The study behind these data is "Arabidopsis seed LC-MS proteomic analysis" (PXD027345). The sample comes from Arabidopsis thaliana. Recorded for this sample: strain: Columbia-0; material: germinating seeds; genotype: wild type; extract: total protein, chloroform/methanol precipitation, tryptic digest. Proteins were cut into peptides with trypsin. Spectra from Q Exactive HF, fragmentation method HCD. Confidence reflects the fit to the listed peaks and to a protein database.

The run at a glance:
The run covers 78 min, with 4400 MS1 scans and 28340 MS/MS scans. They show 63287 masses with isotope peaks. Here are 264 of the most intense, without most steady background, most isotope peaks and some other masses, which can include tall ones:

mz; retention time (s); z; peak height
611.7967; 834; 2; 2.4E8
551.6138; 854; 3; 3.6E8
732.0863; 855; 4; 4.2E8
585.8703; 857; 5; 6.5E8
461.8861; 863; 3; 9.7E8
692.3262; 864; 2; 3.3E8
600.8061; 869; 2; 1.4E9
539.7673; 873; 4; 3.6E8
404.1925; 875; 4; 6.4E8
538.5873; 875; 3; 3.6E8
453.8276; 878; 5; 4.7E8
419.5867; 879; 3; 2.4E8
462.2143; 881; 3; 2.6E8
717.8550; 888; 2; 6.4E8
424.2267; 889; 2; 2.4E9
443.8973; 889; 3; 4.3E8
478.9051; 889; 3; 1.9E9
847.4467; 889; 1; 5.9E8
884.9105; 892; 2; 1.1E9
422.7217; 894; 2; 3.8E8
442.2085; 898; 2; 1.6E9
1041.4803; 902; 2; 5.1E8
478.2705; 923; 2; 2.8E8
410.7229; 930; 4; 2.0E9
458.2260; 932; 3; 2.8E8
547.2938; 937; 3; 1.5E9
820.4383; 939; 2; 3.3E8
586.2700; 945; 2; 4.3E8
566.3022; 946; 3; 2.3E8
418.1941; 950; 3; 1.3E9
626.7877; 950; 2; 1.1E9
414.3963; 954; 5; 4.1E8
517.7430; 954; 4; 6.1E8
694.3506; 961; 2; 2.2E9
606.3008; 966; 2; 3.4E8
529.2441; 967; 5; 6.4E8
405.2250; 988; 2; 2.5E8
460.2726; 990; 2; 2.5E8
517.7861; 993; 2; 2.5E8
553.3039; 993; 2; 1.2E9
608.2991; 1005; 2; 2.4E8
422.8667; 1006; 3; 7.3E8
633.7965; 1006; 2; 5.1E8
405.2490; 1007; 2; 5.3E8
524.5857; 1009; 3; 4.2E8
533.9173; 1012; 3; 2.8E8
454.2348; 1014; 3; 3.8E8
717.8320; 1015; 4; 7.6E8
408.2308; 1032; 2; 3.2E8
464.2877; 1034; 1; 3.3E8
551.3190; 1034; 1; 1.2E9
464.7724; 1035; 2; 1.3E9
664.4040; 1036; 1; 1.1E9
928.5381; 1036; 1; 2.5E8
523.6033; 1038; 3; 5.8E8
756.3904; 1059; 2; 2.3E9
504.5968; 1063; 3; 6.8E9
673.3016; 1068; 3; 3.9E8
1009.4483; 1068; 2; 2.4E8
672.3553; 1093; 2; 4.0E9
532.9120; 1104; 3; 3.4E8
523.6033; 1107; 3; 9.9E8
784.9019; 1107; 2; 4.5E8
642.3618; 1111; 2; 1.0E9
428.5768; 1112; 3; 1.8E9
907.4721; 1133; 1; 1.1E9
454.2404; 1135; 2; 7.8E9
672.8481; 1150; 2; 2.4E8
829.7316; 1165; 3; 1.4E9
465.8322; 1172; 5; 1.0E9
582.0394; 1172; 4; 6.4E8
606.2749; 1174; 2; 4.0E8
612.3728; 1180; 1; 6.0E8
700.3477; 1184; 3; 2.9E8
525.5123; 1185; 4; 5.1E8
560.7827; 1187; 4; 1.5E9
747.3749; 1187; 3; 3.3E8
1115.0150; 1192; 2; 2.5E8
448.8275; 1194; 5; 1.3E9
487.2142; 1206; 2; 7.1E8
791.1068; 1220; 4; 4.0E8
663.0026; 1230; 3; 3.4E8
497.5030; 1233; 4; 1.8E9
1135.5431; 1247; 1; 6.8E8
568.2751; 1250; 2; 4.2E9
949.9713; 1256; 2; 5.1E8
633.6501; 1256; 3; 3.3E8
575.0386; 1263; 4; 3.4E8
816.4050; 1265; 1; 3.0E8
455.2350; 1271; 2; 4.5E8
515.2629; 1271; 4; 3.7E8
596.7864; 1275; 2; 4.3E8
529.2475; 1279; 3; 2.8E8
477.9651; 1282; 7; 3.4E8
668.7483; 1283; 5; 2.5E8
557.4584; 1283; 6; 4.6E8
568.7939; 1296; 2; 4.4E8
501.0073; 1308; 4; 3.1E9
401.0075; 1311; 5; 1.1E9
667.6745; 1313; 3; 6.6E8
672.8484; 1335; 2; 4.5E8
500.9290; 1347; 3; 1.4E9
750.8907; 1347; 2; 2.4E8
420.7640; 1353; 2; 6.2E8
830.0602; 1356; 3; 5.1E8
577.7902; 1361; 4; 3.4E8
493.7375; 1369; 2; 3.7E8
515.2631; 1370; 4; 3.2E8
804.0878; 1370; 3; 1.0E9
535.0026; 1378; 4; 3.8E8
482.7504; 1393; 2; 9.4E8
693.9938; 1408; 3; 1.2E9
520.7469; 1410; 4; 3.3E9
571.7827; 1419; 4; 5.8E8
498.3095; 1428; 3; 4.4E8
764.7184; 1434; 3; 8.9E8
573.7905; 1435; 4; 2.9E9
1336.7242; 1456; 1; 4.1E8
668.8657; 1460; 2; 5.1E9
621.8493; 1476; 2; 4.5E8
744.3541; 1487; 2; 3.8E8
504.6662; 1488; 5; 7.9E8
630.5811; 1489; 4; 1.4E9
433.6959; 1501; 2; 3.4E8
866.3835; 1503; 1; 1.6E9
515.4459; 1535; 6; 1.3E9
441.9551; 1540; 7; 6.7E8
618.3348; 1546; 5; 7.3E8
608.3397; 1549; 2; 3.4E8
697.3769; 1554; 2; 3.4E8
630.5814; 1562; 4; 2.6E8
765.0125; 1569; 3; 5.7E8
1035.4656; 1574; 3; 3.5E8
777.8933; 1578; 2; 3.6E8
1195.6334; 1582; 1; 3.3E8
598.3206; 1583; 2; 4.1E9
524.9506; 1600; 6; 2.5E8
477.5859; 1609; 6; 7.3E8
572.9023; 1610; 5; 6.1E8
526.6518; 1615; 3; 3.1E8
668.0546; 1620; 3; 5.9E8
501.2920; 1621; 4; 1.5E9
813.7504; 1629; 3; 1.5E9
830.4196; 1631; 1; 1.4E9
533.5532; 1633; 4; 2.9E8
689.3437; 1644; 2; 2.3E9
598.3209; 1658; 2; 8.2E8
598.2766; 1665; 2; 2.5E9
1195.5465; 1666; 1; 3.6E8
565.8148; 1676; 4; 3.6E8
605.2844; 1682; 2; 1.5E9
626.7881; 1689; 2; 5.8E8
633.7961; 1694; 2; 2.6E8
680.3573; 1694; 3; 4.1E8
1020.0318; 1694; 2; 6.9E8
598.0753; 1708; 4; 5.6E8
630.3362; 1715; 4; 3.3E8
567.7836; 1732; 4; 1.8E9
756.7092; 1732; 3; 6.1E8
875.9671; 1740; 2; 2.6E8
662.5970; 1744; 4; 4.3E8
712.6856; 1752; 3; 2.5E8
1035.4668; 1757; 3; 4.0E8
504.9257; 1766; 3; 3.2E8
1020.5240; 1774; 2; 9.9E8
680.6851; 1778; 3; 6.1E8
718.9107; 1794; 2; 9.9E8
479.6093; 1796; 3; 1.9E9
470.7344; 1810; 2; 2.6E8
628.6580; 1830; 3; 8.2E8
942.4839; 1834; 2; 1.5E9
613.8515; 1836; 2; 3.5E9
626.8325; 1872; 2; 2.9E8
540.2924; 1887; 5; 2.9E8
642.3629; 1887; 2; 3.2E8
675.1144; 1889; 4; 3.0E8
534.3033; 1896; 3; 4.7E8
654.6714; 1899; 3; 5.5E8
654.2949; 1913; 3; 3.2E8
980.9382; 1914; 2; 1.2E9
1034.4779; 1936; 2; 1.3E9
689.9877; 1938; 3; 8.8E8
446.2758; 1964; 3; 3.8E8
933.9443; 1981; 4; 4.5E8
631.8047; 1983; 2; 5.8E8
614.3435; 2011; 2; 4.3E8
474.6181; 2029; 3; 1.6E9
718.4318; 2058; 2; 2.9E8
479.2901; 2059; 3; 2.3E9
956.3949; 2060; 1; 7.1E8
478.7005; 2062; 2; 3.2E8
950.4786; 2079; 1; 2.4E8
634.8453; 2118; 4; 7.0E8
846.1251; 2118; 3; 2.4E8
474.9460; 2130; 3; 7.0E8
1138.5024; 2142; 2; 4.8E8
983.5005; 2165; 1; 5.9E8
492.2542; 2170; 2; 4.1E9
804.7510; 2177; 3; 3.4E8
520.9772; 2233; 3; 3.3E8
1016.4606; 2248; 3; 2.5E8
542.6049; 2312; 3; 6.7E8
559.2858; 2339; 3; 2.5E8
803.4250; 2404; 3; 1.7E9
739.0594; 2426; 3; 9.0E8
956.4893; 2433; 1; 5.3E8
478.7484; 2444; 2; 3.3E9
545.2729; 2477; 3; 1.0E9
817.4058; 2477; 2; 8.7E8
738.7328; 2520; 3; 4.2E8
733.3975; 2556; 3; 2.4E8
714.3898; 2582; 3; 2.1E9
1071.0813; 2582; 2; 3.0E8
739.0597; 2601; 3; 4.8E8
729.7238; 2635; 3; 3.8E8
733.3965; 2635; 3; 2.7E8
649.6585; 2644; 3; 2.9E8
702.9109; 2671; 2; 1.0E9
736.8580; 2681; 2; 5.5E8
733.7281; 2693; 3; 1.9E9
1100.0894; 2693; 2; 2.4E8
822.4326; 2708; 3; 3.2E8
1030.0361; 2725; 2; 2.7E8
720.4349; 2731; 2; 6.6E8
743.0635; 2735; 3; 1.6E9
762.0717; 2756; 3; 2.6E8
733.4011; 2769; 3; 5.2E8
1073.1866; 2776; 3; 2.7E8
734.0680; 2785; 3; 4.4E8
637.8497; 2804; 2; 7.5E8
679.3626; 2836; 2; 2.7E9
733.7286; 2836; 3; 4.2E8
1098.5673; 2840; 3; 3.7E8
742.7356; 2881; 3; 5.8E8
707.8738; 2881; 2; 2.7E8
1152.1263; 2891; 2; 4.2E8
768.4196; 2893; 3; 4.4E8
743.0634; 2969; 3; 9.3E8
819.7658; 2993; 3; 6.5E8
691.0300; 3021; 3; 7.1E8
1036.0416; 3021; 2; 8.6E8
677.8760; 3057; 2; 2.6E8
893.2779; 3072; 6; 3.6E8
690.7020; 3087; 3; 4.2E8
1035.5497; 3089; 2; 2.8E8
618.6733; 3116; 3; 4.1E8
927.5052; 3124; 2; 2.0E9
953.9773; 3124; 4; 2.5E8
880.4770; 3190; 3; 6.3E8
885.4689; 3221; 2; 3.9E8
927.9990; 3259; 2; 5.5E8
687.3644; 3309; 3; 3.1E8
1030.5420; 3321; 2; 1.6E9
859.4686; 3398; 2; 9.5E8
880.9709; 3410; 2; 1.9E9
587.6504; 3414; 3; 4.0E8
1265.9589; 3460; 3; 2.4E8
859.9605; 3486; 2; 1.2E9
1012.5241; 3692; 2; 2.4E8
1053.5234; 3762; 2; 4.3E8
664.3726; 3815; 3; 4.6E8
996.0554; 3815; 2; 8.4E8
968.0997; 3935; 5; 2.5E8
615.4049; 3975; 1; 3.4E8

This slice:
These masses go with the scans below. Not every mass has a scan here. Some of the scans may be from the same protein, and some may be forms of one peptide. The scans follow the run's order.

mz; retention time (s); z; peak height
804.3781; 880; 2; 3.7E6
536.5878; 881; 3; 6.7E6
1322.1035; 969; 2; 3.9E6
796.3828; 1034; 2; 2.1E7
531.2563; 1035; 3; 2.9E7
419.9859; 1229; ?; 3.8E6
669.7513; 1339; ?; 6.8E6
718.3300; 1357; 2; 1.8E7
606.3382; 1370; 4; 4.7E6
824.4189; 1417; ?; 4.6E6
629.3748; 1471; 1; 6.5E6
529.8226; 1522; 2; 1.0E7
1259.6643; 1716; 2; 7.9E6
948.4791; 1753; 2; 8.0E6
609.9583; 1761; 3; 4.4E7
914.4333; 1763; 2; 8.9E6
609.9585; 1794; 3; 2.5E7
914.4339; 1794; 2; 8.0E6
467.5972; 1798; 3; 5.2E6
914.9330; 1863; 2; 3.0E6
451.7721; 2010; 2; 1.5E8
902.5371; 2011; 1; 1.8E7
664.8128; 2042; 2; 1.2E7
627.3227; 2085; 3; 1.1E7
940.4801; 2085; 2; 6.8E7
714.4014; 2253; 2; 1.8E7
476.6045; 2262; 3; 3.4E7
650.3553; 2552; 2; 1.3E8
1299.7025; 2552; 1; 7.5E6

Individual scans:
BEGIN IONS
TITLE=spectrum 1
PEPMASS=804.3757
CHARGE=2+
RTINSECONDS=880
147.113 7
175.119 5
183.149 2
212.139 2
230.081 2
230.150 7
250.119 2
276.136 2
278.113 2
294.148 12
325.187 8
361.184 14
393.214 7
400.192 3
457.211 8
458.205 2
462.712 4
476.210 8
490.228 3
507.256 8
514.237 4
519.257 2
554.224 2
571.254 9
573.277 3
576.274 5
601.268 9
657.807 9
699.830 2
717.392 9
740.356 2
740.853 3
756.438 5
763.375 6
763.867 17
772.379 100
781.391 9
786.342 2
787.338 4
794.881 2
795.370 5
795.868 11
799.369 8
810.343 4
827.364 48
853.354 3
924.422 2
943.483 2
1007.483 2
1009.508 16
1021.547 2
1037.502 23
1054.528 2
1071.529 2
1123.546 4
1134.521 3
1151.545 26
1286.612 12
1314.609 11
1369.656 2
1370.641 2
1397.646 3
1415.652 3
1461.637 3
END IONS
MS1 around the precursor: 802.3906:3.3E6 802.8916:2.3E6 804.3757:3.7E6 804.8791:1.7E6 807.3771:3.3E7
Hits: {"RNENSPEPINYM[+15.9949]K": 0.99}
Protein: Bet v I/Major latex protein domain-containing protein (At1g14940, A0A178WJ24)
Identified fragments: 147.113: y1; 230.150: y2-CH4SO; 250.119: int NY-CO; 276.136: y2-H2O; 278.113: int NY; 294.148: y2; 325.187: int PIN; 393.214: y3-CH4SO; 400.192: b3; 457.211: y3; 462.712: b8++; 507.256: y4-CH4SO; 514.237: b4; 519.257: b9++; 554.224: y4-NH3; 571.254: y4; 573.277: a5; 576.274: b10++; 601.268: b5; 657.807: b11++; 717.392: y6-CH4SO; 772.379: parent-CH4SO++; 781.391: y6; 795.370: parent-H2O++; 795.868: parent-NH3++; 799.369: a7; 810.343: b7-NH3; 827.364: b7; 924.422: b8; 943.483: y8-CH4SO; 1007.483: y8; 1009.508: a9; 1037.502: b9; 1123.546: a10; 1134.521: b10-NH3; 1151.545: b10; 1286.612: a11; 1314.609: b11; 1397.646: b12-CH4SO; 1461.637: b12

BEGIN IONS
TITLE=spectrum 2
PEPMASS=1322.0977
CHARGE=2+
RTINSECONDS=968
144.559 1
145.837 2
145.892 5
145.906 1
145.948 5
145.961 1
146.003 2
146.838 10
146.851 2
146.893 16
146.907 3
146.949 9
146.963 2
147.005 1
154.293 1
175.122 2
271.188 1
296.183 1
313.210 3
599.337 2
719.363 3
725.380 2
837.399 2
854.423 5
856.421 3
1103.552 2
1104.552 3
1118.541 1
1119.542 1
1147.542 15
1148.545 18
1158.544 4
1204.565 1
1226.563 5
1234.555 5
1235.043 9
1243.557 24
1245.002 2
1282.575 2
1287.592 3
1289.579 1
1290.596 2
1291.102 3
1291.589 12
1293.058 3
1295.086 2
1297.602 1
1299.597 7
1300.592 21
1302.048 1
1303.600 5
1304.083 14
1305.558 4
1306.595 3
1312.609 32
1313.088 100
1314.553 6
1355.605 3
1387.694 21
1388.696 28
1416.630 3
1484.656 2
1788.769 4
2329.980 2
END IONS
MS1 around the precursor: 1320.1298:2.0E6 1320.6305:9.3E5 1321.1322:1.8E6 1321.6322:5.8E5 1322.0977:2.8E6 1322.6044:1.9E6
Hits: unknown
A peptide near this m/z would explain some peaks: RRPGGGSGEGWEEESTNHPYHFR, 2+, precursor 1321.61. Ions: 313.210: b2; 719.363: y5; 725.380: b8; 854.423: b9; 856.421: y6; 1158.544: y9; 1226.563: b12; 1287.592: y10; 1355.605: b13; 1416.630: y11; 1484.656: b14; 1788.769: y14; 2329.980: y21

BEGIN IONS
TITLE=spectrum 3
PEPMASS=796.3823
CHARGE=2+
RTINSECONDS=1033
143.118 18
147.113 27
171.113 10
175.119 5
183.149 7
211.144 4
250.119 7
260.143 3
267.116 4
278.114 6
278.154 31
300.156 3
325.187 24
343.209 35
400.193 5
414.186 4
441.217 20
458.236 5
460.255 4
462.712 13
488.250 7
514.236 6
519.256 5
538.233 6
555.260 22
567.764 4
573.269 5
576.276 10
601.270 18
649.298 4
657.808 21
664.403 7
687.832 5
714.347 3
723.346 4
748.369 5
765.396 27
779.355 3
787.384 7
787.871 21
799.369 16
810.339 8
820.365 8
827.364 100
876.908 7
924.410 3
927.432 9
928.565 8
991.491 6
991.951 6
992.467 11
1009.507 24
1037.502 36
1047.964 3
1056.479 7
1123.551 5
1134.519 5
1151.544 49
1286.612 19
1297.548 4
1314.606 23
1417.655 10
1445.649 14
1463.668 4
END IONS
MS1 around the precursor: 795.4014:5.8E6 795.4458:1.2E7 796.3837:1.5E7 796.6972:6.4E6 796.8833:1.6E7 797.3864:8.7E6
Compared with scan 1, this peptide measures about 15.99 Da lighter. Shared peaks include that scan's b8++, b9, b9++, b10, b10++, b11, b11++ and y1. Shifted by that mass: that scan's b12 to 1445.649, y2 to 278.154, y3 to 441.217, y4 to 555.260, y6 to 765.396.
Hits: {"RNENSPEPINYMK": 0.99}
Protein: Bet v I/Major latex protein domain-containing protein (At1g14940, A0A178WJ24)
Identified fragments: 147.113: y1; 183.149: int PI-CO; 211.144: int PI; 250.119: int NY-CO; 260.143: y2-H2O; 278.114: int NY; 278.154: y2; 325.187: int PIN; 400.193: b3; 414.186: b7++; 441.217: y3; 462.712: b8++; 488.250: int PINY; 514.236: b4; 519.256: b9++; 538.233: y4-NH3; 555.260: y4; 567.764: b10-NH3++; 576.276: b10++; 601.270: b5; 649.298: b11-NH3++; 657.808: b11++; 714.347: int PEPINY; 748.369: y6-NH3; 765.396: y6; 787.871: parent-NH3++; 799.369: a7; 810.339: b7-NH3; 827.364: b7; 924.410: b8; 991.491: y8; 1009.507: a9; 1037.502: b9; 1123.551: a10; 1134.519: b10-NH3; 1151.544: b10; 1286.612: a11; 1314.606: b11; 1417.655: a12; 1445.649: b12

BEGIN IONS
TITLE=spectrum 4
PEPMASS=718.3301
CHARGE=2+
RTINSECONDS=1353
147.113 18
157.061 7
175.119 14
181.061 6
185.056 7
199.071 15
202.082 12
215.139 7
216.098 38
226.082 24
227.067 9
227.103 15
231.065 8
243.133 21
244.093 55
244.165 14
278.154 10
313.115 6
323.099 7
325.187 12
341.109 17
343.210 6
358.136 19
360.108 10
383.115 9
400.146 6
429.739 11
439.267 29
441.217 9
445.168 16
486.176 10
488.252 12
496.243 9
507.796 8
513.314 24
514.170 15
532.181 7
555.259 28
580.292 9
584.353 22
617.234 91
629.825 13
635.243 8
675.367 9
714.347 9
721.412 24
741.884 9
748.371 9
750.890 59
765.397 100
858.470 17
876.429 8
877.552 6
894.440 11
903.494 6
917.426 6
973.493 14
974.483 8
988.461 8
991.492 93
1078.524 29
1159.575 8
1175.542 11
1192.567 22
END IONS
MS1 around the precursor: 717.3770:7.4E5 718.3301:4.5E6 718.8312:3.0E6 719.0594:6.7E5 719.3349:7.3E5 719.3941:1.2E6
Relative to scan 3, the neutral mass is about 156.10 Da lighter. The peaks in common include scan 3's y1, y2, y3, y4, y6 and y8. Moved by the same mass: that scan's b3 to 244.093 (b2 here), b4 to 358.136 (b3 here), b5 to 445.168 (b4 here).
Hits: {"NENSPEPINYMK": 0.99}
Protein: Bet v I/Major latex protein domain-containing protein (At1g14940, A0A178WJ24)
Identified fragments: 147.113: y1; 202.082: int NS; 216.098: a2; 226.082: b2-H2O; 227.067: b2-NH3; 227.103: int PE; 244.093: b2; 278.154: y2; 325.187: int PIN; 341.109: b3-NH3; 358.136: b3; 441.217: y3; 445.168: b4; 488.252: int PINY; 555.259: y4; 714.347: int PEPINY; 748.371: y6-NH3; 765.397: y6; 876.429: y7-H2O; 894.440: y7; 991.492: y8; 1078.524: y9; 1175.542: y10-NH3; 1192.567: y10

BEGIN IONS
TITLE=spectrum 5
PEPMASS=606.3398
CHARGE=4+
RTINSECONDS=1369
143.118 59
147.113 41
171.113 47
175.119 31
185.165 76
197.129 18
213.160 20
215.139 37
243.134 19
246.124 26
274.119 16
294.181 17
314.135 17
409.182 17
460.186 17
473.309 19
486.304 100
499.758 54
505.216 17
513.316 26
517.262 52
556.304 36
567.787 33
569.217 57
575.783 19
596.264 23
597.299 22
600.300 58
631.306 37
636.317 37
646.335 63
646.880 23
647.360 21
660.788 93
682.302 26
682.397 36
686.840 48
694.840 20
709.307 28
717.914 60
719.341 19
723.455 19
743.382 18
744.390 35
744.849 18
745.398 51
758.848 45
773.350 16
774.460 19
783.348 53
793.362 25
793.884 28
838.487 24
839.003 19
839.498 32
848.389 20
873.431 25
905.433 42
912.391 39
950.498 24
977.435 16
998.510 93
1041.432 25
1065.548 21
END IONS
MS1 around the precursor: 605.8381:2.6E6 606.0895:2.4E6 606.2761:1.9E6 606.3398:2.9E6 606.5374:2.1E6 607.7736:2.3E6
Hits: {"LKKPNAAIRDANAALEINPDSAK selected as M+2": 0.90}
Protein: FAM10 family protein At4g22670 (At4g22670, Q93YR3)
Identified fragments: 147.113: y1; 517.262: y5; 631.306: y6; 646.880: b12++; 682.397: b13++; 717.914: b14++; 723.455: b7; 744.390: y7; 745.398: y7 isotope; 774.460: b15++; 873.431: y8

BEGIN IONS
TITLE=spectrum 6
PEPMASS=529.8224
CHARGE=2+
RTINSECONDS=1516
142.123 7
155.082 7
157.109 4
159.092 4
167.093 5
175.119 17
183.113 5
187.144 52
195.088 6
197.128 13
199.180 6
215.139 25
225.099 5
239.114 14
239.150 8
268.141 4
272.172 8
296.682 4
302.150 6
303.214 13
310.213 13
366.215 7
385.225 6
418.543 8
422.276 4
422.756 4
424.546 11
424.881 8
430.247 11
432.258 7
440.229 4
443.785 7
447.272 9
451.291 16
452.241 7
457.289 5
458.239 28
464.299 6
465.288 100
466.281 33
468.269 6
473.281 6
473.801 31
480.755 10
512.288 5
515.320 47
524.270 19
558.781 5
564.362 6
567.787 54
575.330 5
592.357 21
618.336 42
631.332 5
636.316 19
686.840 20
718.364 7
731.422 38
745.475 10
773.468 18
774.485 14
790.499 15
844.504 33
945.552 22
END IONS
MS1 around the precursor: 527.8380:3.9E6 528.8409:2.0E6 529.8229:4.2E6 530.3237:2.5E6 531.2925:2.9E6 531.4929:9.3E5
Hits: {"ITLIWEKR": 0.99}
Protein: Bet v I/Major latex protein domain-containing protein (At1g14940, A0A178WJ24)
Identified fragments: 157.109: y1-H2O; 159.092: W immonium; 175.119: y1; 187.144: a2; 197.128: b2-H2O; 215.139: b2; 303.214: y2; 310.213: b3-H2O; 366.215: y5++; 422.756: y6++; 432.258: y3; 473.281: y7++; 618.336: y4; 731.422: y5; 844.504: y6; 945.552: y7

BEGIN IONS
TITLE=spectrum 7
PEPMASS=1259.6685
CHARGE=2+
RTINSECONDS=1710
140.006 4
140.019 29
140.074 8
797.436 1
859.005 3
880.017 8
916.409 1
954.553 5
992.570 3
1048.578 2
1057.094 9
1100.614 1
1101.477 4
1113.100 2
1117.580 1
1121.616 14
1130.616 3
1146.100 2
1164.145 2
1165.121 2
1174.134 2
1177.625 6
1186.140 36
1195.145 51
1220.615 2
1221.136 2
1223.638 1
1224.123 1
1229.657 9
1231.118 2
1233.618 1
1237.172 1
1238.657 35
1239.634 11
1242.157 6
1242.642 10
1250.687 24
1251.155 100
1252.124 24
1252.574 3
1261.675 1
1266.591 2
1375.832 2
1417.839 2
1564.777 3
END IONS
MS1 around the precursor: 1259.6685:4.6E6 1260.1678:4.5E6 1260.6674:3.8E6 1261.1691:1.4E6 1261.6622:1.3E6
Hits: no confident match

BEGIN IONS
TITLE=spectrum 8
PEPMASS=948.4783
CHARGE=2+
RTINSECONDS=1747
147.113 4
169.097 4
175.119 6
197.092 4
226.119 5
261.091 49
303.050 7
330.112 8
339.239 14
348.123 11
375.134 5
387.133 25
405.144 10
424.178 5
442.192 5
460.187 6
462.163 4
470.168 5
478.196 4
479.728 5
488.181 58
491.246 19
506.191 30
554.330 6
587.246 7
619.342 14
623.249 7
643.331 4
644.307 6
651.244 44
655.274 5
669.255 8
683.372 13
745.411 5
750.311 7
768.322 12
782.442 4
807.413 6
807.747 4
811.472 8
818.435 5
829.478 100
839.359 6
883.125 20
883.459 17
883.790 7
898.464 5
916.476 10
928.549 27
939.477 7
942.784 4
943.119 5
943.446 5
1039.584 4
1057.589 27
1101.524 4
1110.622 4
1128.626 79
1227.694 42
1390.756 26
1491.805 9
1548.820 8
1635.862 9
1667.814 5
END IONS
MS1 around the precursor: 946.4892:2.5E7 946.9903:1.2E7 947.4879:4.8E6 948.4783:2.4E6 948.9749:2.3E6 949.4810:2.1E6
Hits: {"[+42.0106]-AM[+15.9949]SGTYVAEVPLKGSAEK": 0.99}
Protein: Bet v I/Major latex protein domain-containing protein (At1g14940, A0A178WJ24)
Identified fragments: 147.113: y1; 197.092: b2-CH4SO; 261.091: b2; 330.112: b3-H2O; 339.239: int PLK; 348.123: b3; 387.133: b4-H2O; 405.144: b4; 442.192: b5-CH4SO; 478.196: a5; 488.181: b5-H2O; 491.246: y5; 506.191: b5; 554.330: int PLKGSA; 619.342: y6; 651.244: b6-H2O; 669.255: b6; 750.311: b7-H2O; 768.322: b7; 811.472: y8-H2O; 818.435: y16++; 829.478: y8; 839.359: b8; 916.476: parent-CH4SO++; 928.549: y9; 939.477: parent-H2O++; 1039.584: y10-H2O; 1057.589: y10; 1110.622: y11-H2O; 1128.626: y11; 1227.694: y12; 1390.756: y13; 1491.805: y14; 1548.820: y15; 1635.862: y16

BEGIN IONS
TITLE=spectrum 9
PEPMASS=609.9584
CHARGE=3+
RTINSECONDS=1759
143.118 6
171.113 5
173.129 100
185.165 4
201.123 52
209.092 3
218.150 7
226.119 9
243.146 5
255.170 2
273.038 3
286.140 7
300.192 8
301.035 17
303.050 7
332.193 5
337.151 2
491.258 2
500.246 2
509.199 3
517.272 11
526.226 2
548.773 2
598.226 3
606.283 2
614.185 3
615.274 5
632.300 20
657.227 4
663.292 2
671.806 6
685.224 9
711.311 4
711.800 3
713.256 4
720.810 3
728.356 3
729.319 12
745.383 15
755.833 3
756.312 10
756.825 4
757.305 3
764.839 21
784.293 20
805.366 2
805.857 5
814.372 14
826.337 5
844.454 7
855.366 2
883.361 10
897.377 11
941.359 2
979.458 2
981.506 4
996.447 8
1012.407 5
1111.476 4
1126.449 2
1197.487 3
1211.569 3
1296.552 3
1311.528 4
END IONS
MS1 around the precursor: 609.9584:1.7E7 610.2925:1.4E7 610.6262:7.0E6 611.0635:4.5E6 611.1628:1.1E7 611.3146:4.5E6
Hits: {"SLVADMDDHVLN[+0.9840]GQNKA": 0.98}
Protein: Bet v I/Major latex protein domain-containing protein (At1g14940, A0A178WJ24)
Identified fragments: 143.118: int VA-CO; 171.113: int VA; 173.129: a2; 201.123: b2; 218.150: y2; 243.146: int NK; 286.140: int VAD; 300.192: b3; 332.193: y3; 491.258: y9++; 500.246: y5-NH3; 517.272: y5; 548.773: y10++; 606.283: y11++; 615.274: y6-NH3; 632.300: y6; 663.292: y12-NH3++; 671.806: y12++; 720.810: y13-NH3++; 728.356: y7-NH3; 729.319: y13++; 745.383: y7; 755.833: y14-H2O++; 764.839: y14++; 805.366: y15-H2O++; 805.857: b15++; 814.372: y15++; 844.454: y8; 981.506: y9; 1211.569: y11

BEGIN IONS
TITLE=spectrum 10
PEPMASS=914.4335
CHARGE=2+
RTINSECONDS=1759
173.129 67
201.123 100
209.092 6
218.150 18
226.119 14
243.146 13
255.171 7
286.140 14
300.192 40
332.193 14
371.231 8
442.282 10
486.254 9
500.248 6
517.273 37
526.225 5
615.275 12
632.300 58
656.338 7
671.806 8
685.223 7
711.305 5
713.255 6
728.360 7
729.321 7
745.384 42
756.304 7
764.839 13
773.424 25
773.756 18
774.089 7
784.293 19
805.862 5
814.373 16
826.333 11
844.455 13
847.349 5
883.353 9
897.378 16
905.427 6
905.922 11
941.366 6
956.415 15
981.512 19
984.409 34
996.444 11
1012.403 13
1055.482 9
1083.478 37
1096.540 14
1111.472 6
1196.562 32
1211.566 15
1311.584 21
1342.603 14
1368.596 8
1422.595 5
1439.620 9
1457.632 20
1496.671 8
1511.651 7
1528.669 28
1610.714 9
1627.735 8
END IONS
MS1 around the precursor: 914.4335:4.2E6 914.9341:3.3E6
The same neutral mass as scan 9, in a different charge state and at about the same time. Recurring here: that scan's y7, y8, y9, y11, y12++, y13++, y14++ and y15++.
Hits: {"SLVADMDDHVLN[+0.9840]GQNKA": 0.99}
Protein: Bet v I/Major latex protein domain-containing protein (At1g14940, A0A178WJ24)
Identified fragments: 173.129: a2; 201.123: b2; 218.150: y2; 243.146: int NK; 286.140: int VAD; 300.192: b3; 332.193: y3; 371.231: b4; 486.254: b5; 500.248: y5-NH3; 517.273: y5; 615.275: y6-NH3; 632.300: y6; 671.806: y12++; 728.360: y7-NH3; 729.321: y13++; 745.384: y7; 764.839: y14++; 805.862: b15++; 814.373: y15++; 844.455: y8; 847.349: b8; 905.427: parent-H2O++; 905.922: parent-NH3++; 956.415: a9; 981.512: y9; 984.409: b9; 1055.482: a10; 1083.478: b10; 1096.540: y10; 1196.562: b11; 1211.566: y11; 1311.584: b12; 1342.603: y12; 1439.620: y13-H2O; 1457.632: y13; 1496.671: b14; 1511.651: y14-NH3; 1528.669: y14; 1610.714: b15; 1627.735: y15

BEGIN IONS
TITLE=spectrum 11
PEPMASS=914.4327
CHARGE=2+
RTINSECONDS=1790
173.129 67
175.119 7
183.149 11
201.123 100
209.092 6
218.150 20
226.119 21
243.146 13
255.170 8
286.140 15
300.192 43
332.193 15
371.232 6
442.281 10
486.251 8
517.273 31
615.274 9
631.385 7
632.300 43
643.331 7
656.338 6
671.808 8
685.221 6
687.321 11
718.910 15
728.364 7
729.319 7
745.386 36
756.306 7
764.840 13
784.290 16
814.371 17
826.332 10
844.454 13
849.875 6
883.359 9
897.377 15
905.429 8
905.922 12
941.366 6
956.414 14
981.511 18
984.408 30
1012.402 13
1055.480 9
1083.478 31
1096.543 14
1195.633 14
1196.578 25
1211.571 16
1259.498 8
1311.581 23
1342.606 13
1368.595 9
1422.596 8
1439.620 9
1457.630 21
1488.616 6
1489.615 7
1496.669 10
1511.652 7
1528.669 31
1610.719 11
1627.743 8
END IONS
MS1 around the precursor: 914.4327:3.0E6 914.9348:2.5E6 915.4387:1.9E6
The same precursor as scan 10. The peaks in common include that scan's y12, y12++, y13, y13++, y14, y14++, y15 and y15++.
Hits: {"SLVADMDDHVLN[+0.9840]GQNKA": 0.99}
Protein: Bet v I/Major latex protein domain-containing protein (At1g14940, A0A178WJ24)
Identified fragments: 173.129: a2; 201.123: b2; 218.150: y2; 243.146: int NK; 286.140: int VAD; 300.192: b3; 332.193: y3; 371.232: b4; 486.251: b5; 517.273: y5; 615.274: y6-NH3; 632.300: y6; 671.808: y12++; 728.364: y7-NH3; 729.319: y13++; 745.386: y7; 764.840: y14++; 814.371: y15++; 844.454: y8; 905.429: parent-H2O++; 905.922: parent-NH3++; 956.414: a9; 981.511: y9; 984.408: b9; 1055.480: a10; 1083.478: b10; 1096.543: y10; 1211.571: y11; 1311.581: b12; 1342.606: y12; 1439.620: y13-H2O; 1457.630: y13; 1496.669: b14; 1511.652: y14-NH3; 1528.669: y14; 1610.719: b15; 1627.743: y15

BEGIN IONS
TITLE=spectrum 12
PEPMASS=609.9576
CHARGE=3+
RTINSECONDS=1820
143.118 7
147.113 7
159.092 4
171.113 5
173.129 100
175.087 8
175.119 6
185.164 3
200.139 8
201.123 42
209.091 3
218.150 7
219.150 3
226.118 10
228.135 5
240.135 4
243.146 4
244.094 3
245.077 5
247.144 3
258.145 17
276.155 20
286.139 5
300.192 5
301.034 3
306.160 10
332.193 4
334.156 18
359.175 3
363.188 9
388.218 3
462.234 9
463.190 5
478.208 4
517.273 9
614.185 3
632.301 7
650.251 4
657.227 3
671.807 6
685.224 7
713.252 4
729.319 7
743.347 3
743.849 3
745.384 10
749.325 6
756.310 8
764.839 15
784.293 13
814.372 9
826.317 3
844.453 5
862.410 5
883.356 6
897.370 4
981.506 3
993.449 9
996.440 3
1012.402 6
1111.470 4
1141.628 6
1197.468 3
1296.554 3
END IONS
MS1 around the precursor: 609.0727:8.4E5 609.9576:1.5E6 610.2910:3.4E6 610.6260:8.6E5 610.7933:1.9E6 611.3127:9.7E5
Same neutral mass as scan 11, at another charge and at about the same time. Shared peaks include scan 11's y6, y7, y8, y9, y12++, y13++, y14++ and y15++.
Hits: {"SLVADMDDHVLN[+0.9840]GQNKA": 0.99}
Protein: Bet v I/Major latex protein domain-containing protein (At1g14940, A0A178WJ24)
Identified fragments: 143.118: int VA-CO; 171.113: int VA; 173.129: a2; 200.139: y2-H2O; 201.123: b2; 218.150: y2; 243.146: int NK; 286.139: int VAD; 300.192: b3; 332.193: y3; 517.273: y5; 632.301: y6; 671.807: y12++; 729.319: y13++; 745.384: y7; 764.839: y14++; 814.372: y15++; 844.453: y8; 862.410: y16-NH3++; 981.506: y9

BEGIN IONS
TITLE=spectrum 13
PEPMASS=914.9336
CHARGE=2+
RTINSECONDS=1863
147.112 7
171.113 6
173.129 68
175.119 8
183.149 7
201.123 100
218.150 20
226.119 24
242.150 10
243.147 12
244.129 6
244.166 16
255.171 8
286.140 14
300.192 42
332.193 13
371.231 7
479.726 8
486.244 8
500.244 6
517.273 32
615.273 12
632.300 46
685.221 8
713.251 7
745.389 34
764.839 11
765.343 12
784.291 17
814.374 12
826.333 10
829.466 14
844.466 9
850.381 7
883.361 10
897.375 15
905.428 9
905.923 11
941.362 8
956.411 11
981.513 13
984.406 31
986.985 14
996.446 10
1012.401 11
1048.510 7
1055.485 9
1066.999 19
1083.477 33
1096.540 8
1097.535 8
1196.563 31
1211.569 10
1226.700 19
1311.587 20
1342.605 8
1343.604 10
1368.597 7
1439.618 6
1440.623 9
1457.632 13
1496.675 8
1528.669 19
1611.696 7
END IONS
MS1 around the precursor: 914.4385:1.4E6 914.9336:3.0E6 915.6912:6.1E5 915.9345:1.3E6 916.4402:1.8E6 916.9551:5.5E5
Hits: {"SLVADMDDHVLN[+0.9840]GQNKA selected as M+1": 0.90}
Protein: Bet v I/Major latex protein domain-containing protein (At1g14940, A0A178WJ24)
Identified fragments: 171.113: int VA; 173.129: a2; 201.123: b2; 218.150: y2; 243.147: int NK; 286.140: int VAD; 300.192: b3; 332.193: y3; 371.231: b4; 500.244: y5-NH3; 517.273: y5; 615.273: y6-NH3; 632.300: y6; 745.389: y7; 764.839: y14++; 765.343: y14++ isotope; 814.374: y15++; 905.428: parent-H2O++; 905.923: parent-NH3++; 956.411: a9; 981.513: y9; 984.406: b9; 1055.485: a10; 1083.477: b10; 1096.540: y10; 1097.535: y10 isotope; 1196.563: b11; 1211.569: y11; 1311.587: b12; 1342.605: y12; 1343.604: y12 isotope; 1439.618: y13-H2O; 1440.623: y13-H2O isotope; 1457.632: y13; 1496.675: b14; 1528.669: y14

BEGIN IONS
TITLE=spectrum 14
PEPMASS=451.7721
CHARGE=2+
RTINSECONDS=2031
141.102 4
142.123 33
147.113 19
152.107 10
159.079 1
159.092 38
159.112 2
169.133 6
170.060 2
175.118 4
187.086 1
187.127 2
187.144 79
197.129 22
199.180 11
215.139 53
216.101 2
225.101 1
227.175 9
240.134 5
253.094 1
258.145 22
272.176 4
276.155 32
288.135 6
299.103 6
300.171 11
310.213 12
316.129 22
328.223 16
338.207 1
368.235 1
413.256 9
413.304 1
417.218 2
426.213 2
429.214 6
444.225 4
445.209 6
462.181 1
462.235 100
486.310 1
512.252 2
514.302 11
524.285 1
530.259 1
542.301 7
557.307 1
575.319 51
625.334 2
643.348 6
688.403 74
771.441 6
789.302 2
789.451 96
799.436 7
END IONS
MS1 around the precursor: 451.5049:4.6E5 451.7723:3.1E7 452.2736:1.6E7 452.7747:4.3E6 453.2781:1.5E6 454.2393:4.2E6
Compared with scan 6, this peptide measures about 156.10 Da lighter. The peaks in common include scan 6's b2. Moved by the same mass: that scan's y2 to 147.113 (y1 here), y3 to 276.155 (y2 here), y4 to 462.235 (y3 here), y5 to 575.319 (y4 here), y6 to 688.403 (y5 here).
Hits: {"ITLIWEK": 0.99}
Protein: Bet v I/Major latex protein domain-containing protein (At1g14940, A0A178WJ24)
Identified fragments: 147.113: y1; 159.092: W immonium; 187.144: a2; 197.129: b2-H2O; 199.180: int LI-CO; 215.139: b2; 227.175: int LI; 258.145: y2-H2O; 272.176: int IW-CO; 276.155: y2; 288.135: int WE-CO; 300.171: int IW; 310.213: b3-H2O; 316.129: int WE; 328.223: b3; 413.256: int LIW; 429.214: int IWE; 444.225: y3-H2O; 445.209: y3-NH3; 462.235: y3; 514.302: int TLIW; 542.301: int LIWE; 557.307: y4-H2O; 575.319: y4; 688.403: y5; 771.441: y6-H2O; 789.451: y6

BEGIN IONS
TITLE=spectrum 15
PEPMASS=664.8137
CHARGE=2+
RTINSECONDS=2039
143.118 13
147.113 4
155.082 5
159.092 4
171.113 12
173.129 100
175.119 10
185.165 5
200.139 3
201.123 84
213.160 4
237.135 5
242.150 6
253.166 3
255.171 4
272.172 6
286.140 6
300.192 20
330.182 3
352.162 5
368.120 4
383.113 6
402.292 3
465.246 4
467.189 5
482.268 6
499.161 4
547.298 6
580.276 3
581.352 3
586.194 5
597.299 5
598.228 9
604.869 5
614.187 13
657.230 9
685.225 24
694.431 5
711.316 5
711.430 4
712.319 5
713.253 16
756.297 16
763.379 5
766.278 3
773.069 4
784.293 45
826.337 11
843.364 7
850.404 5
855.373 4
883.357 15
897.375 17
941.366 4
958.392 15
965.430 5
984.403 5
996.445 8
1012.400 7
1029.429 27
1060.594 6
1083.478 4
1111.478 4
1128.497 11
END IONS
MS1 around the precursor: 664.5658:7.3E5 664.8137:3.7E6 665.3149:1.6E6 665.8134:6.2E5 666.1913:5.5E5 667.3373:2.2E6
Against scan 11, the neutral mass is about 499.24 Da lighter. Shared peaks include that scan's b2, b3, b9 and b10. Moved by the same mass: that scan's y9 to 482.268 (y4 here), y10 to 597.299 (y5 here), y11 to 712.319 (y6 here), y12 to 843.364 (y7 here), y13 to 958.392 (y8 here).
Hits: {"SLVADMDDHVLN": 0.99}
Protein: Bet v I/Major latex protein domain-containing protein (At1g14940, A0A178WJ24)
Identified fragments: 143.118: int VA-CO; 171.113: int VA; 173.129: a2; 185.165: int LV-CO; 201.123: b2; 213.160: int LV; 237.135: int HV; 286.140: int VAD; 300.192: b3; 352.162: int DHV; 368.120: int DDH; 465.246: y4-NH3; 467.189: int DDHV; 482.268: y4; 499.161: int MDDH; 580.276: y5-NH3; 597.299: y5; 712.319: y6; 826.337: y7-NH3; 843.364: y7; 941.366: y8-NH3; 958.392: y8; 984.403: b9; 1012.400: y9-NH3; 1029.429: y9; 1083.478: b10; 1111.478: y10-NH3; 1128.497: y10

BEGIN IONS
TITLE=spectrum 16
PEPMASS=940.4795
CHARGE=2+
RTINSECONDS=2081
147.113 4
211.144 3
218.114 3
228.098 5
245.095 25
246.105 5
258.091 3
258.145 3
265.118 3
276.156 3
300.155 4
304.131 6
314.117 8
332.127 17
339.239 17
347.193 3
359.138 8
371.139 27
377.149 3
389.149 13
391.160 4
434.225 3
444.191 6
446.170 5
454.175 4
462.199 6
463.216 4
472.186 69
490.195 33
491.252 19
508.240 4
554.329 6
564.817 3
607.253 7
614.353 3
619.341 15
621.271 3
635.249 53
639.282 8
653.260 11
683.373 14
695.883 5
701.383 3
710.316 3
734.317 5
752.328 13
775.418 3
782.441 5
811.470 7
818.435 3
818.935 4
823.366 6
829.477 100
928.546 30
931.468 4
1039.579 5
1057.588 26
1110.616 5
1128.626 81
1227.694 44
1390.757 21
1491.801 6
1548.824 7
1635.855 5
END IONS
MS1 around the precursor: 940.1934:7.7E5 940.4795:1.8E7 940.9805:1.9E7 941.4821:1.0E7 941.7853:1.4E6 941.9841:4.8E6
Against scan 8, the neutral mass is about 16.00 Da lighter. Recurring here: that scan's y10, y11, y12, y13, y14, y15, y16 and y16++. Moved by the same mass: that scan's b2 to 245.095, b3 to 332.127, b4 to 389.149, b5 to 490.195, b6 to 653.260.
Hits: {"[+42.0106]-AMSGTYVAEVPLKGSAEK": 0.99}
Protein: Bet v I/Major latex protein domain-containing protein (At1g14940, A0A178WJ24)
Identified fragments: 147.113: y1; 211.144: int PL; 245.095: b2; 258.145: y2-H2O; 265.118: int TY; 276.156: y2; 300.155: int VAE; 304.131: a3; 314.117: b3-H2O; 332.127: b3; 339.239: int PLK; 347.193: y3; 371.139: b4-H2O; 377.149: int MSGT; 389.149: b4; 434.225: y4; 462.199: a5; 463.216: int YVAE; 472.186: b5-H2O; 490.195: b5; 554.329: int PLKGSA; 564.817: y11++; 614.353: y12++; 619.341: y6; 635.249: b6-H2O; 653.260: b6; 695.883: y13++; 734.317: b7-H2O; 752.328: b7; 811.470: y8-H2O; 818.435: y16++; 818.935: y16++ isotope; 823.366: b8; 829.477: y8; 928.546: y9; 931.468: parent-H2O++; 1039.579: y10-H2O; 1057.588: y10; 1110.616: y11-H2O; 1128.626: y11; 1227.694: y12; 1390.757: y13; 1491.801: y14; 1548.824: y15; 1635.855: y16

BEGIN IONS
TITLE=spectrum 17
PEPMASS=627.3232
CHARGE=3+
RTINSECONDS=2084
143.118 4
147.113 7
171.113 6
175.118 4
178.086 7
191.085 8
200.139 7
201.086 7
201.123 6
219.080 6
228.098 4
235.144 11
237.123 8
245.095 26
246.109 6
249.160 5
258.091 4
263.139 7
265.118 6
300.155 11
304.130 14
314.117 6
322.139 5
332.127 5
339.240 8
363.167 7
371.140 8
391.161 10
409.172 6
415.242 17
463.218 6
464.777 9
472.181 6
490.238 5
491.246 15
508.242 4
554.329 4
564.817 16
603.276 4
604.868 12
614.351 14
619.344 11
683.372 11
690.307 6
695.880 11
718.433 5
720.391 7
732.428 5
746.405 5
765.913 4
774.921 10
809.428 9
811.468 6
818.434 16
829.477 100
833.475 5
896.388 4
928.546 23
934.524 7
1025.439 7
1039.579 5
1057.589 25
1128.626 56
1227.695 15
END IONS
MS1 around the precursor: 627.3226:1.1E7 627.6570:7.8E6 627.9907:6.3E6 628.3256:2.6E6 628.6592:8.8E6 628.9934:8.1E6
Same neutral mass as scan 16, in a different charge state and at about the same time. Shared peaks include that scan's y9, y10, y11, y11++, y12, y12++, y13++ and y16++.
Hits: {"[+42.0106]-AMSGTYVAEVPLKGSAEK": 0.99}
Protein: Bet v I/Major latex protein domain-containing protein (At1g14940, A0A178WJ24)
Identified fragments: 143.118: int VA-CO; 147.113: y1; 171.113: int VA; 191.085: int MS-CO; 201.086: int AE; 219.080: int MS; 228.098: int SGT-H2O; 235.144: int YV-CO; 237.123: y5-H2O++; 245.095: b2; 246.109: int SGT; 263.139: int YV; 265.118: int TY; 300.155: int VAE; 304.130: a3; 314.117: b3-H2O; 322.139: int GTY; 332.127: b3; 339.240: int PLK; 371.140: b4-H2O; 409.172: int SGTY; 415.242: y8++; 463.218: int YVAE; 464.777: y9++; 491.246: y5; 554.329: int PLKGSA; 564.817: y11++; 614.351: y12++; 619.344: y6; 695.880: y13++; 732.428: y7; 746.405: y14++; 765.913: y15-H2O++; 774.921: y15++; 809.428: y16-H2O++; 811.468: y8-H2O; 818.434: y16++; 829.477: y8; 928.546: y9; 1039.579: y10-H2O; 1057.589: y10; 1128.626: y11; 1227.695: y12

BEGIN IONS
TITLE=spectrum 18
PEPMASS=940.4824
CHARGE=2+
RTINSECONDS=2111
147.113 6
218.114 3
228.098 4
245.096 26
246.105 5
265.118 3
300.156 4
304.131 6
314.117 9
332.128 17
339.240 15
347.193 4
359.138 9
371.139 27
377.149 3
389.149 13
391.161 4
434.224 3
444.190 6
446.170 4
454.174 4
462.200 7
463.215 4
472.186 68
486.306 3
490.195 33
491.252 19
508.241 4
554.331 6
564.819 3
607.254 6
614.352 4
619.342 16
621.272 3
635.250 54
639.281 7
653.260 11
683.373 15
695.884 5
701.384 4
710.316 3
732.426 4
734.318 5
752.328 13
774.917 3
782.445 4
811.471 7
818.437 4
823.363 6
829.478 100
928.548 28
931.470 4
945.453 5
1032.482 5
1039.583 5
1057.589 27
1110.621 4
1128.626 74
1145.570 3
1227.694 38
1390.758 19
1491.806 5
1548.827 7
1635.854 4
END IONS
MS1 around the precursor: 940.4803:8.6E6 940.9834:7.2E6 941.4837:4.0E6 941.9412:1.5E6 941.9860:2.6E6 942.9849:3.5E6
Same neutral mass as scan 17, in a different charge state and at about the same time. Shared peaks include scan 17's y10, y11, y11++, y12, y12++, y13++, y15++ and y16++.
Hits: {"[+42.0106]-AMSGTYVAEVPLKGSAEK": 0.99}
Protein: Bet v I/Major latex protein domain-containing protein (At1g14940, A0A178WJ24)
Identified fragments: 147.113: y1; 245.096: b2; 265.118: int TY; 300.156: int VAE; 304.131: a3; 314.117: b3-H2O; 332.128: b3; 339.240: int PLK; 347.193: y3; 371.139: b4-H2O; 377.149: int MSGT; 389.149: b4; 434.224: y4; 462.200: a5; 463.215: int YVAE; 472.186: b5-H2O; 490.195: b5; 554.331: int PLKGSA; 564.819: y11++; 614.352: y12++; 619.342: y6; 635.250: b6-H2O; 653.260: b6; 695.884: y13++; 732.426: y7; 734.318: b7-H2O; 752.328: b7; 774.917: y15++; 811.471: y8-H2O; 818.437: y16++; 823.363: b8; 829.478: y8; 928.548: y9; 931.470: parent-H2O++; 1039.583: y10-H2O; 1057.589: y10; 1110.621: y11-H2O; 1128.626: y11; 1227.694: y12; 1390.758: y13; 1491.806: y14; 1548.827: y15; 1635.854: y16

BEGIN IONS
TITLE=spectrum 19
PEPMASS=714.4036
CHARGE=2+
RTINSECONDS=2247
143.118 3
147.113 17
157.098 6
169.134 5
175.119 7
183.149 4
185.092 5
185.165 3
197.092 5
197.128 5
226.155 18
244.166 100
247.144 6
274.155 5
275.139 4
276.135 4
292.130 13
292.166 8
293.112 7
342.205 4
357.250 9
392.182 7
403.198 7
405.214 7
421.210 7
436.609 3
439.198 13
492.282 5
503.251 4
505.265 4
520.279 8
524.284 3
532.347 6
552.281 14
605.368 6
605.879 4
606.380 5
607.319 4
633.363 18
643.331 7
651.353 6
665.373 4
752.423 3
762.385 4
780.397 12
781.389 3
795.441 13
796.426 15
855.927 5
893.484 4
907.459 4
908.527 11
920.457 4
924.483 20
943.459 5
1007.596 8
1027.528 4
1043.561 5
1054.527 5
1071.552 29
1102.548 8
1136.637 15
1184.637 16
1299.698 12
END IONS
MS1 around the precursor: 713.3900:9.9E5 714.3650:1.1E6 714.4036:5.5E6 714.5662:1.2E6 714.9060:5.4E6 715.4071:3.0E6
Hits: {"KYEVIYQFIPK": 0.99}
Protein: Bet v I/Major latex protein domain-containing protein (At1g14940, A0A178WJ24)
Identified fragments: 147.113: y1; 226.155: y2-H2O; 244.166: y2; 274.155: b2-H2O; 275.139: b2-NH3; 276.135: int QF; 292.130: int YQ; 292.166: b2; 293.112: int YE; 342.205: int EVI; 357.250: y3; 392.182: int YEV; 403.198: b3-H2O; 405.214: int IYQ; 421.210: b3; 439.198: int YQF; 492.282: a4; 503.251: b4-NH3; 505.265: int YEVI; 520.279: b4; 552.281: int IYQF; 605.368: a5; 633.363: b5; 795.441: y6; 796.426: b6; 907.459: b7-NH3; 908.527: y7; 924.483: b7; 1007.596: y8; 1043.561: a8; 1054.527: b8-NH3; 1071.552: b8; 1136.637: y9; 1184.637: b9; 1299.698: y10

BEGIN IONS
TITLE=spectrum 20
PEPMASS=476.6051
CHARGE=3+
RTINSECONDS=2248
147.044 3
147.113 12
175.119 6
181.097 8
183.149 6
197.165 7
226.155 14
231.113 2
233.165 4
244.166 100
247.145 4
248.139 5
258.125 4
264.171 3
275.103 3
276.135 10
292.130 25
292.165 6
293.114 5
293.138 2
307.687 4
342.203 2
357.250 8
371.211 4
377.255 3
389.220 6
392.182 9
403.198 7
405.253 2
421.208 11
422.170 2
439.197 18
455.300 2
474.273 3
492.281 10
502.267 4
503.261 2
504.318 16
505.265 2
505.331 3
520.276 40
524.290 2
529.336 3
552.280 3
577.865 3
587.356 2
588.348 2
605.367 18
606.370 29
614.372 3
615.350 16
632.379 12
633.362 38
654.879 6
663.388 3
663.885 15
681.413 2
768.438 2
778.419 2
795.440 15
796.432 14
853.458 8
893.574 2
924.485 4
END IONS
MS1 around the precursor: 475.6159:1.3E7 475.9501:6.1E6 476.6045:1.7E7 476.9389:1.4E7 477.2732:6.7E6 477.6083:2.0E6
The same neutral mass as scan 19, at another charge and at about the same time. Recurring here: scan 19's b4, b5, b6, b7, y1, y2, y3 and y6.
Hits: {"KYEVIYQFIPK": 0.99}
Protein: Bet v I/Major latex protein domain-containing protein (At1g14940, A0A178WJ24)
Identified fragments: 147.113: y1; 226.155: y2-H2O; 244.166: y2; 248.139: int QF-CO; 264.171: a2; 275.103: int YE-H2O; 276.135: int QF; 292.130: int YQ; 292.165: b2; 293.114: int YE; 342.203: int EVI; 357.250: y3; 389.220: int QFI; 392.182: int YEV; 403.198: b3-H2O; 421.208: b3; 439.197: int YQF; 492.281: a4; 502.267: b4-H2O; 504.318: y4; 505.265: int YEVI; 520.276: b4; 552.280: int IYQF; 605.367: a5; 615.350: b5-H2O; 632.379: y5; 633.362: b5; 778.419: b6-H2O; 795.440: y6; 796.432: b6; 924.485: b7

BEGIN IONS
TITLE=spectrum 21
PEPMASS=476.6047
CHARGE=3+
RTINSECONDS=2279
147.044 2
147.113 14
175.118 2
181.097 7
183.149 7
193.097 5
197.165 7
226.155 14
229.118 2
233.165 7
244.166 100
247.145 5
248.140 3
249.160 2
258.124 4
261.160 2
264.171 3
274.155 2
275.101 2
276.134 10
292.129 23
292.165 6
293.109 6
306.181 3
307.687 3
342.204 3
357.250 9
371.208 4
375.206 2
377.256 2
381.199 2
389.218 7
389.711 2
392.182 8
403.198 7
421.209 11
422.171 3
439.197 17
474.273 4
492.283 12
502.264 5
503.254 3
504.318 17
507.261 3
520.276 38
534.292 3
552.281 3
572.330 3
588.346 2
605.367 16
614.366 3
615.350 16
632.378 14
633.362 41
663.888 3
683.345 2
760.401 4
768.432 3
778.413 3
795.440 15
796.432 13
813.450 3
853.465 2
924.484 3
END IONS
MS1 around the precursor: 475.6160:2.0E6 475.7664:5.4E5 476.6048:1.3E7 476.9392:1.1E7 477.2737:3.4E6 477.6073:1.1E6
Same neutral mass as scan 19, in a different charge state. Shared peaks include scan 19's b4, b5, b6, b7, y1, y2, y3 and y6.
Hits: {"KYEVIYQFIPK": 0.99}
Protein: Bet v I/Major latex protein domain-containing protein (At1g14940, A0A178WJ24)
Identified fragments: 147.113: y1; 226.155: y2-H2O; 229.118: int EV; 233.165: int FI-CO; 244.166: y2; 248.140: int QF-CO; 261.160: int FI; 264.171: a2; 274.155: b2-H2O; 276.134: int QF; 292.129: int YQ; 292.165: b2; 342.204: int EVI; 357.250: y3; 389.218: int QFI; 389.711: b6-H2O++; 392.182: int YEV; 403.198: b3-H2O; 421.209: b3; 439.197: int YQF; 492.283: a4; 502.264: b4-H2O; 503.254: b4-NH3; 504.318: y4; 520.276: b4; 552.281: int IYQF; 605.367: a5; 615.350: b5-H2O; 632.378: y5; 633.362: b5; 768.432: a6; 778.413: b6-H2O; 795.440: y6; 796.432: b6; 924.484: b7

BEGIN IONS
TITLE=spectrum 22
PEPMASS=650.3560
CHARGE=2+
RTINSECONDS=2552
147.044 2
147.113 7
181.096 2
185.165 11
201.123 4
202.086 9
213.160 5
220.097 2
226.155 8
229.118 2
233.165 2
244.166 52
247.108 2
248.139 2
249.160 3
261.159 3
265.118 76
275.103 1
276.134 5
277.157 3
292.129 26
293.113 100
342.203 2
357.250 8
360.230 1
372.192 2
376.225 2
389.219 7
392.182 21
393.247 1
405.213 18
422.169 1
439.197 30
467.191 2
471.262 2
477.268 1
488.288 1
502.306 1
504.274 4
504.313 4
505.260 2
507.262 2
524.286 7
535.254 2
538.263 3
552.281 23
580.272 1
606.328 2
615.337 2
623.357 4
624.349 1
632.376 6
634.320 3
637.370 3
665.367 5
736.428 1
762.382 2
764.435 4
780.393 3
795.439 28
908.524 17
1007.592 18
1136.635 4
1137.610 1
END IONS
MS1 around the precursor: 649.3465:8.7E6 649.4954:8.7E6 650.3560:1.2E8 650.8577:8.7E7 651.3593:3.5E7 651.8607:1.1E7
Against scan 21, the neutral mass is about 128.09 Da lighter. Shared peaks include that scan's y1, y2, y3, y4, y5 and y6. Shifted by that mass: scan 21's b3 to 293.113 (b2 here), b4 to 392.182 (b3 here).
Hits: {"YEVIYQFIPK": 0.99}
Protein: Bet v I/Major latex protein domain-containing protein (At1g14940, A0A178WJ24)
Identified fragments: 147.113: y1; 185.165: int VI-CO; 201.123: int EV-CO; 213.160: int VI; 226.155: y2-H2O; 229.118: int EV; 233.165: int FI-CO; 244.166: y2; 248.139: int QF-CO; 249.160: int IY-CO; 261.159: int FI; 265.118: a2; 275.103: b2-H2O; 276.134: int QF; 277.157: int IY; 292.129: int YQ; 293.113: b2; 342.203: int EVI; 357.250: y3; 376.225: int VIY; 389.219: int QFI; 392.182: b3; 405.213: int IYQ; 439.197: int YQF; 504.313: y4; 552.281: int IYQF; 632.376: y5; 795.439: y6; 908.524: y7; 1007.592: y8; 1136.635: y9

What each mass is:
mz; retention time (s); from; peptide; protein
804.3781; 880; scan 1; RNENSPEPINYM[+15.9949]K; Bet v I/Major latex protein domain-containing protein (A0A178WJ24)
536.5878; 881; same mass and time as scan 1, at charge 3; RNENSPEPINYM[+15.9949]K; Bet v I/Major latex protein domain-containing protein (A0A178WJ24)
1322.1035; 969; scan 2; not assigned; -
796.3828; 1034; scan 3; RNENSPEPINYMK; Bet v I/Major latex protein domain-containing protein (A0A178WJ24)
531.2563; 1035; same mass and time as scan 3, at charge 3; RNENSPEPINYMK; Bet v I/Major latex protein domain-containing protein (A0A178WJ24)
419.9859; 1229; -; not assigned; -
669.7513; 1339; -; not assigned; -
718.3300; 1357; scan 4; NENSPEPINYMK; Bet v I/Major latex protein domain-containing protein (A0A178WJ24)
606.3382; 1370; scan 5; LKKPNAAIRDANAALEINPDSAK selected as M+2; At4g22670
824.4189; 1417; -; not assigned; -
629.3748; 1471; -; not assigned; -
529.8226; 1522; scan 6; ITLIWEKR; Bet v I/Major latex protein domain-containing protein (A0A178WJ24)
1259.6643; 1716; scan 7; not assigned; -
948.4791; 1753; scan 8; [+42.0106]-AM[+15.9949]SGTYVAEVPLKGSAEK; Bet v I/Major latex protein domain-containing protein (A0A178WJ24)
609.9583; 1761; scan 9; SLVADMDDHVLN[+0.9840]GQNKA; Bet v I/Major latex protein domain-containing protein (A0A178WJ24)
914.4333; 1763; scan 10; SLVADMDDHVLN[+0.9840]GQNKA; Bet v I/Major latex protein domain-containing protein (A0A178WJ24)
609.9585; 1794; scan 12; SLVADMDDHVLN[+0.9840]GQNKA; Bet v I/Major latex protein domain-containing protein (A0A178WJ24)
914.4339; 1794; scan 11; SLVADMDDHVLN[+0.9840]GQNKA; Bet v I/Major latex protein domain-containing protein (A0A178WJ24)
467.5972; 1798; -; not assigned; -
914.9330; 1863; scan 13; SLVADMDDHVLN[+0.9840]GQNKA selected as M+1; Bet v I/Major latex protein domain-containing protein (A0A178WJ24)
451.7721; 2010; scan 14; ITLIWEK; Bet v I/Major latex protein domain-containing protein (A0A178WJ24)
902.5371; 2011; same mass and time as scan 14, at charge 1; ITLIWEK; Bet v I/Major latex protein domain-containing protein (A0A178WJ24)
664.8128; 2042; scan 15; SLVADMDDHVLN; Bet v I/Major latex protein domain-containing protein (A0A178WJ24)
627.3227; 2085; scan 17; [+42.0106]-AMSGTYVAEVPLKGSAEK; Bet v I/Major latex protein domain-containing protein (A0A178WJ24)
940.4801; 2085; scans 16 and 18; [+42.0106]-AMSGTYVAEVPLKGSAEK; Bet v I/Major latex protein domain-containing protein (A0A178WJ24)
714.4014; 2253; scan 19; KYEVIYQFIPK; Bet v I/Major latex protein domain-containing protein (A0A178WJ24)
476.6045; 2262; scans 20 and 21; KYEVIYQFIPK; Bet v I/Major latex protein domain-containing protein (A0A178WJ24)
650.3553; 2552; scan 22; YEVIYQFIPK; Bet v I/Major latex protein domain-containing protein (A0A178WJ24)
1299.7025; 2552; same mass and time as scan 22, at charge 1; YEVIYQFIPK; Bet v I/Major latex protein domain-containing protein (A0A178WJ24)

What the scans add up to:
- Scans 1, 3, 4, 6, 8, 9, 10, 11, 12, 13, 14, 15, 16, 17, 18, 19, 20, 21 and 22: 9 peptides of Bet v I/Major latex protein domain-containing protein (At1g14940, A0A178WJ24). These scans cover residues 2-19, 97-107, 116-135 and 139-155 of its 155 residues.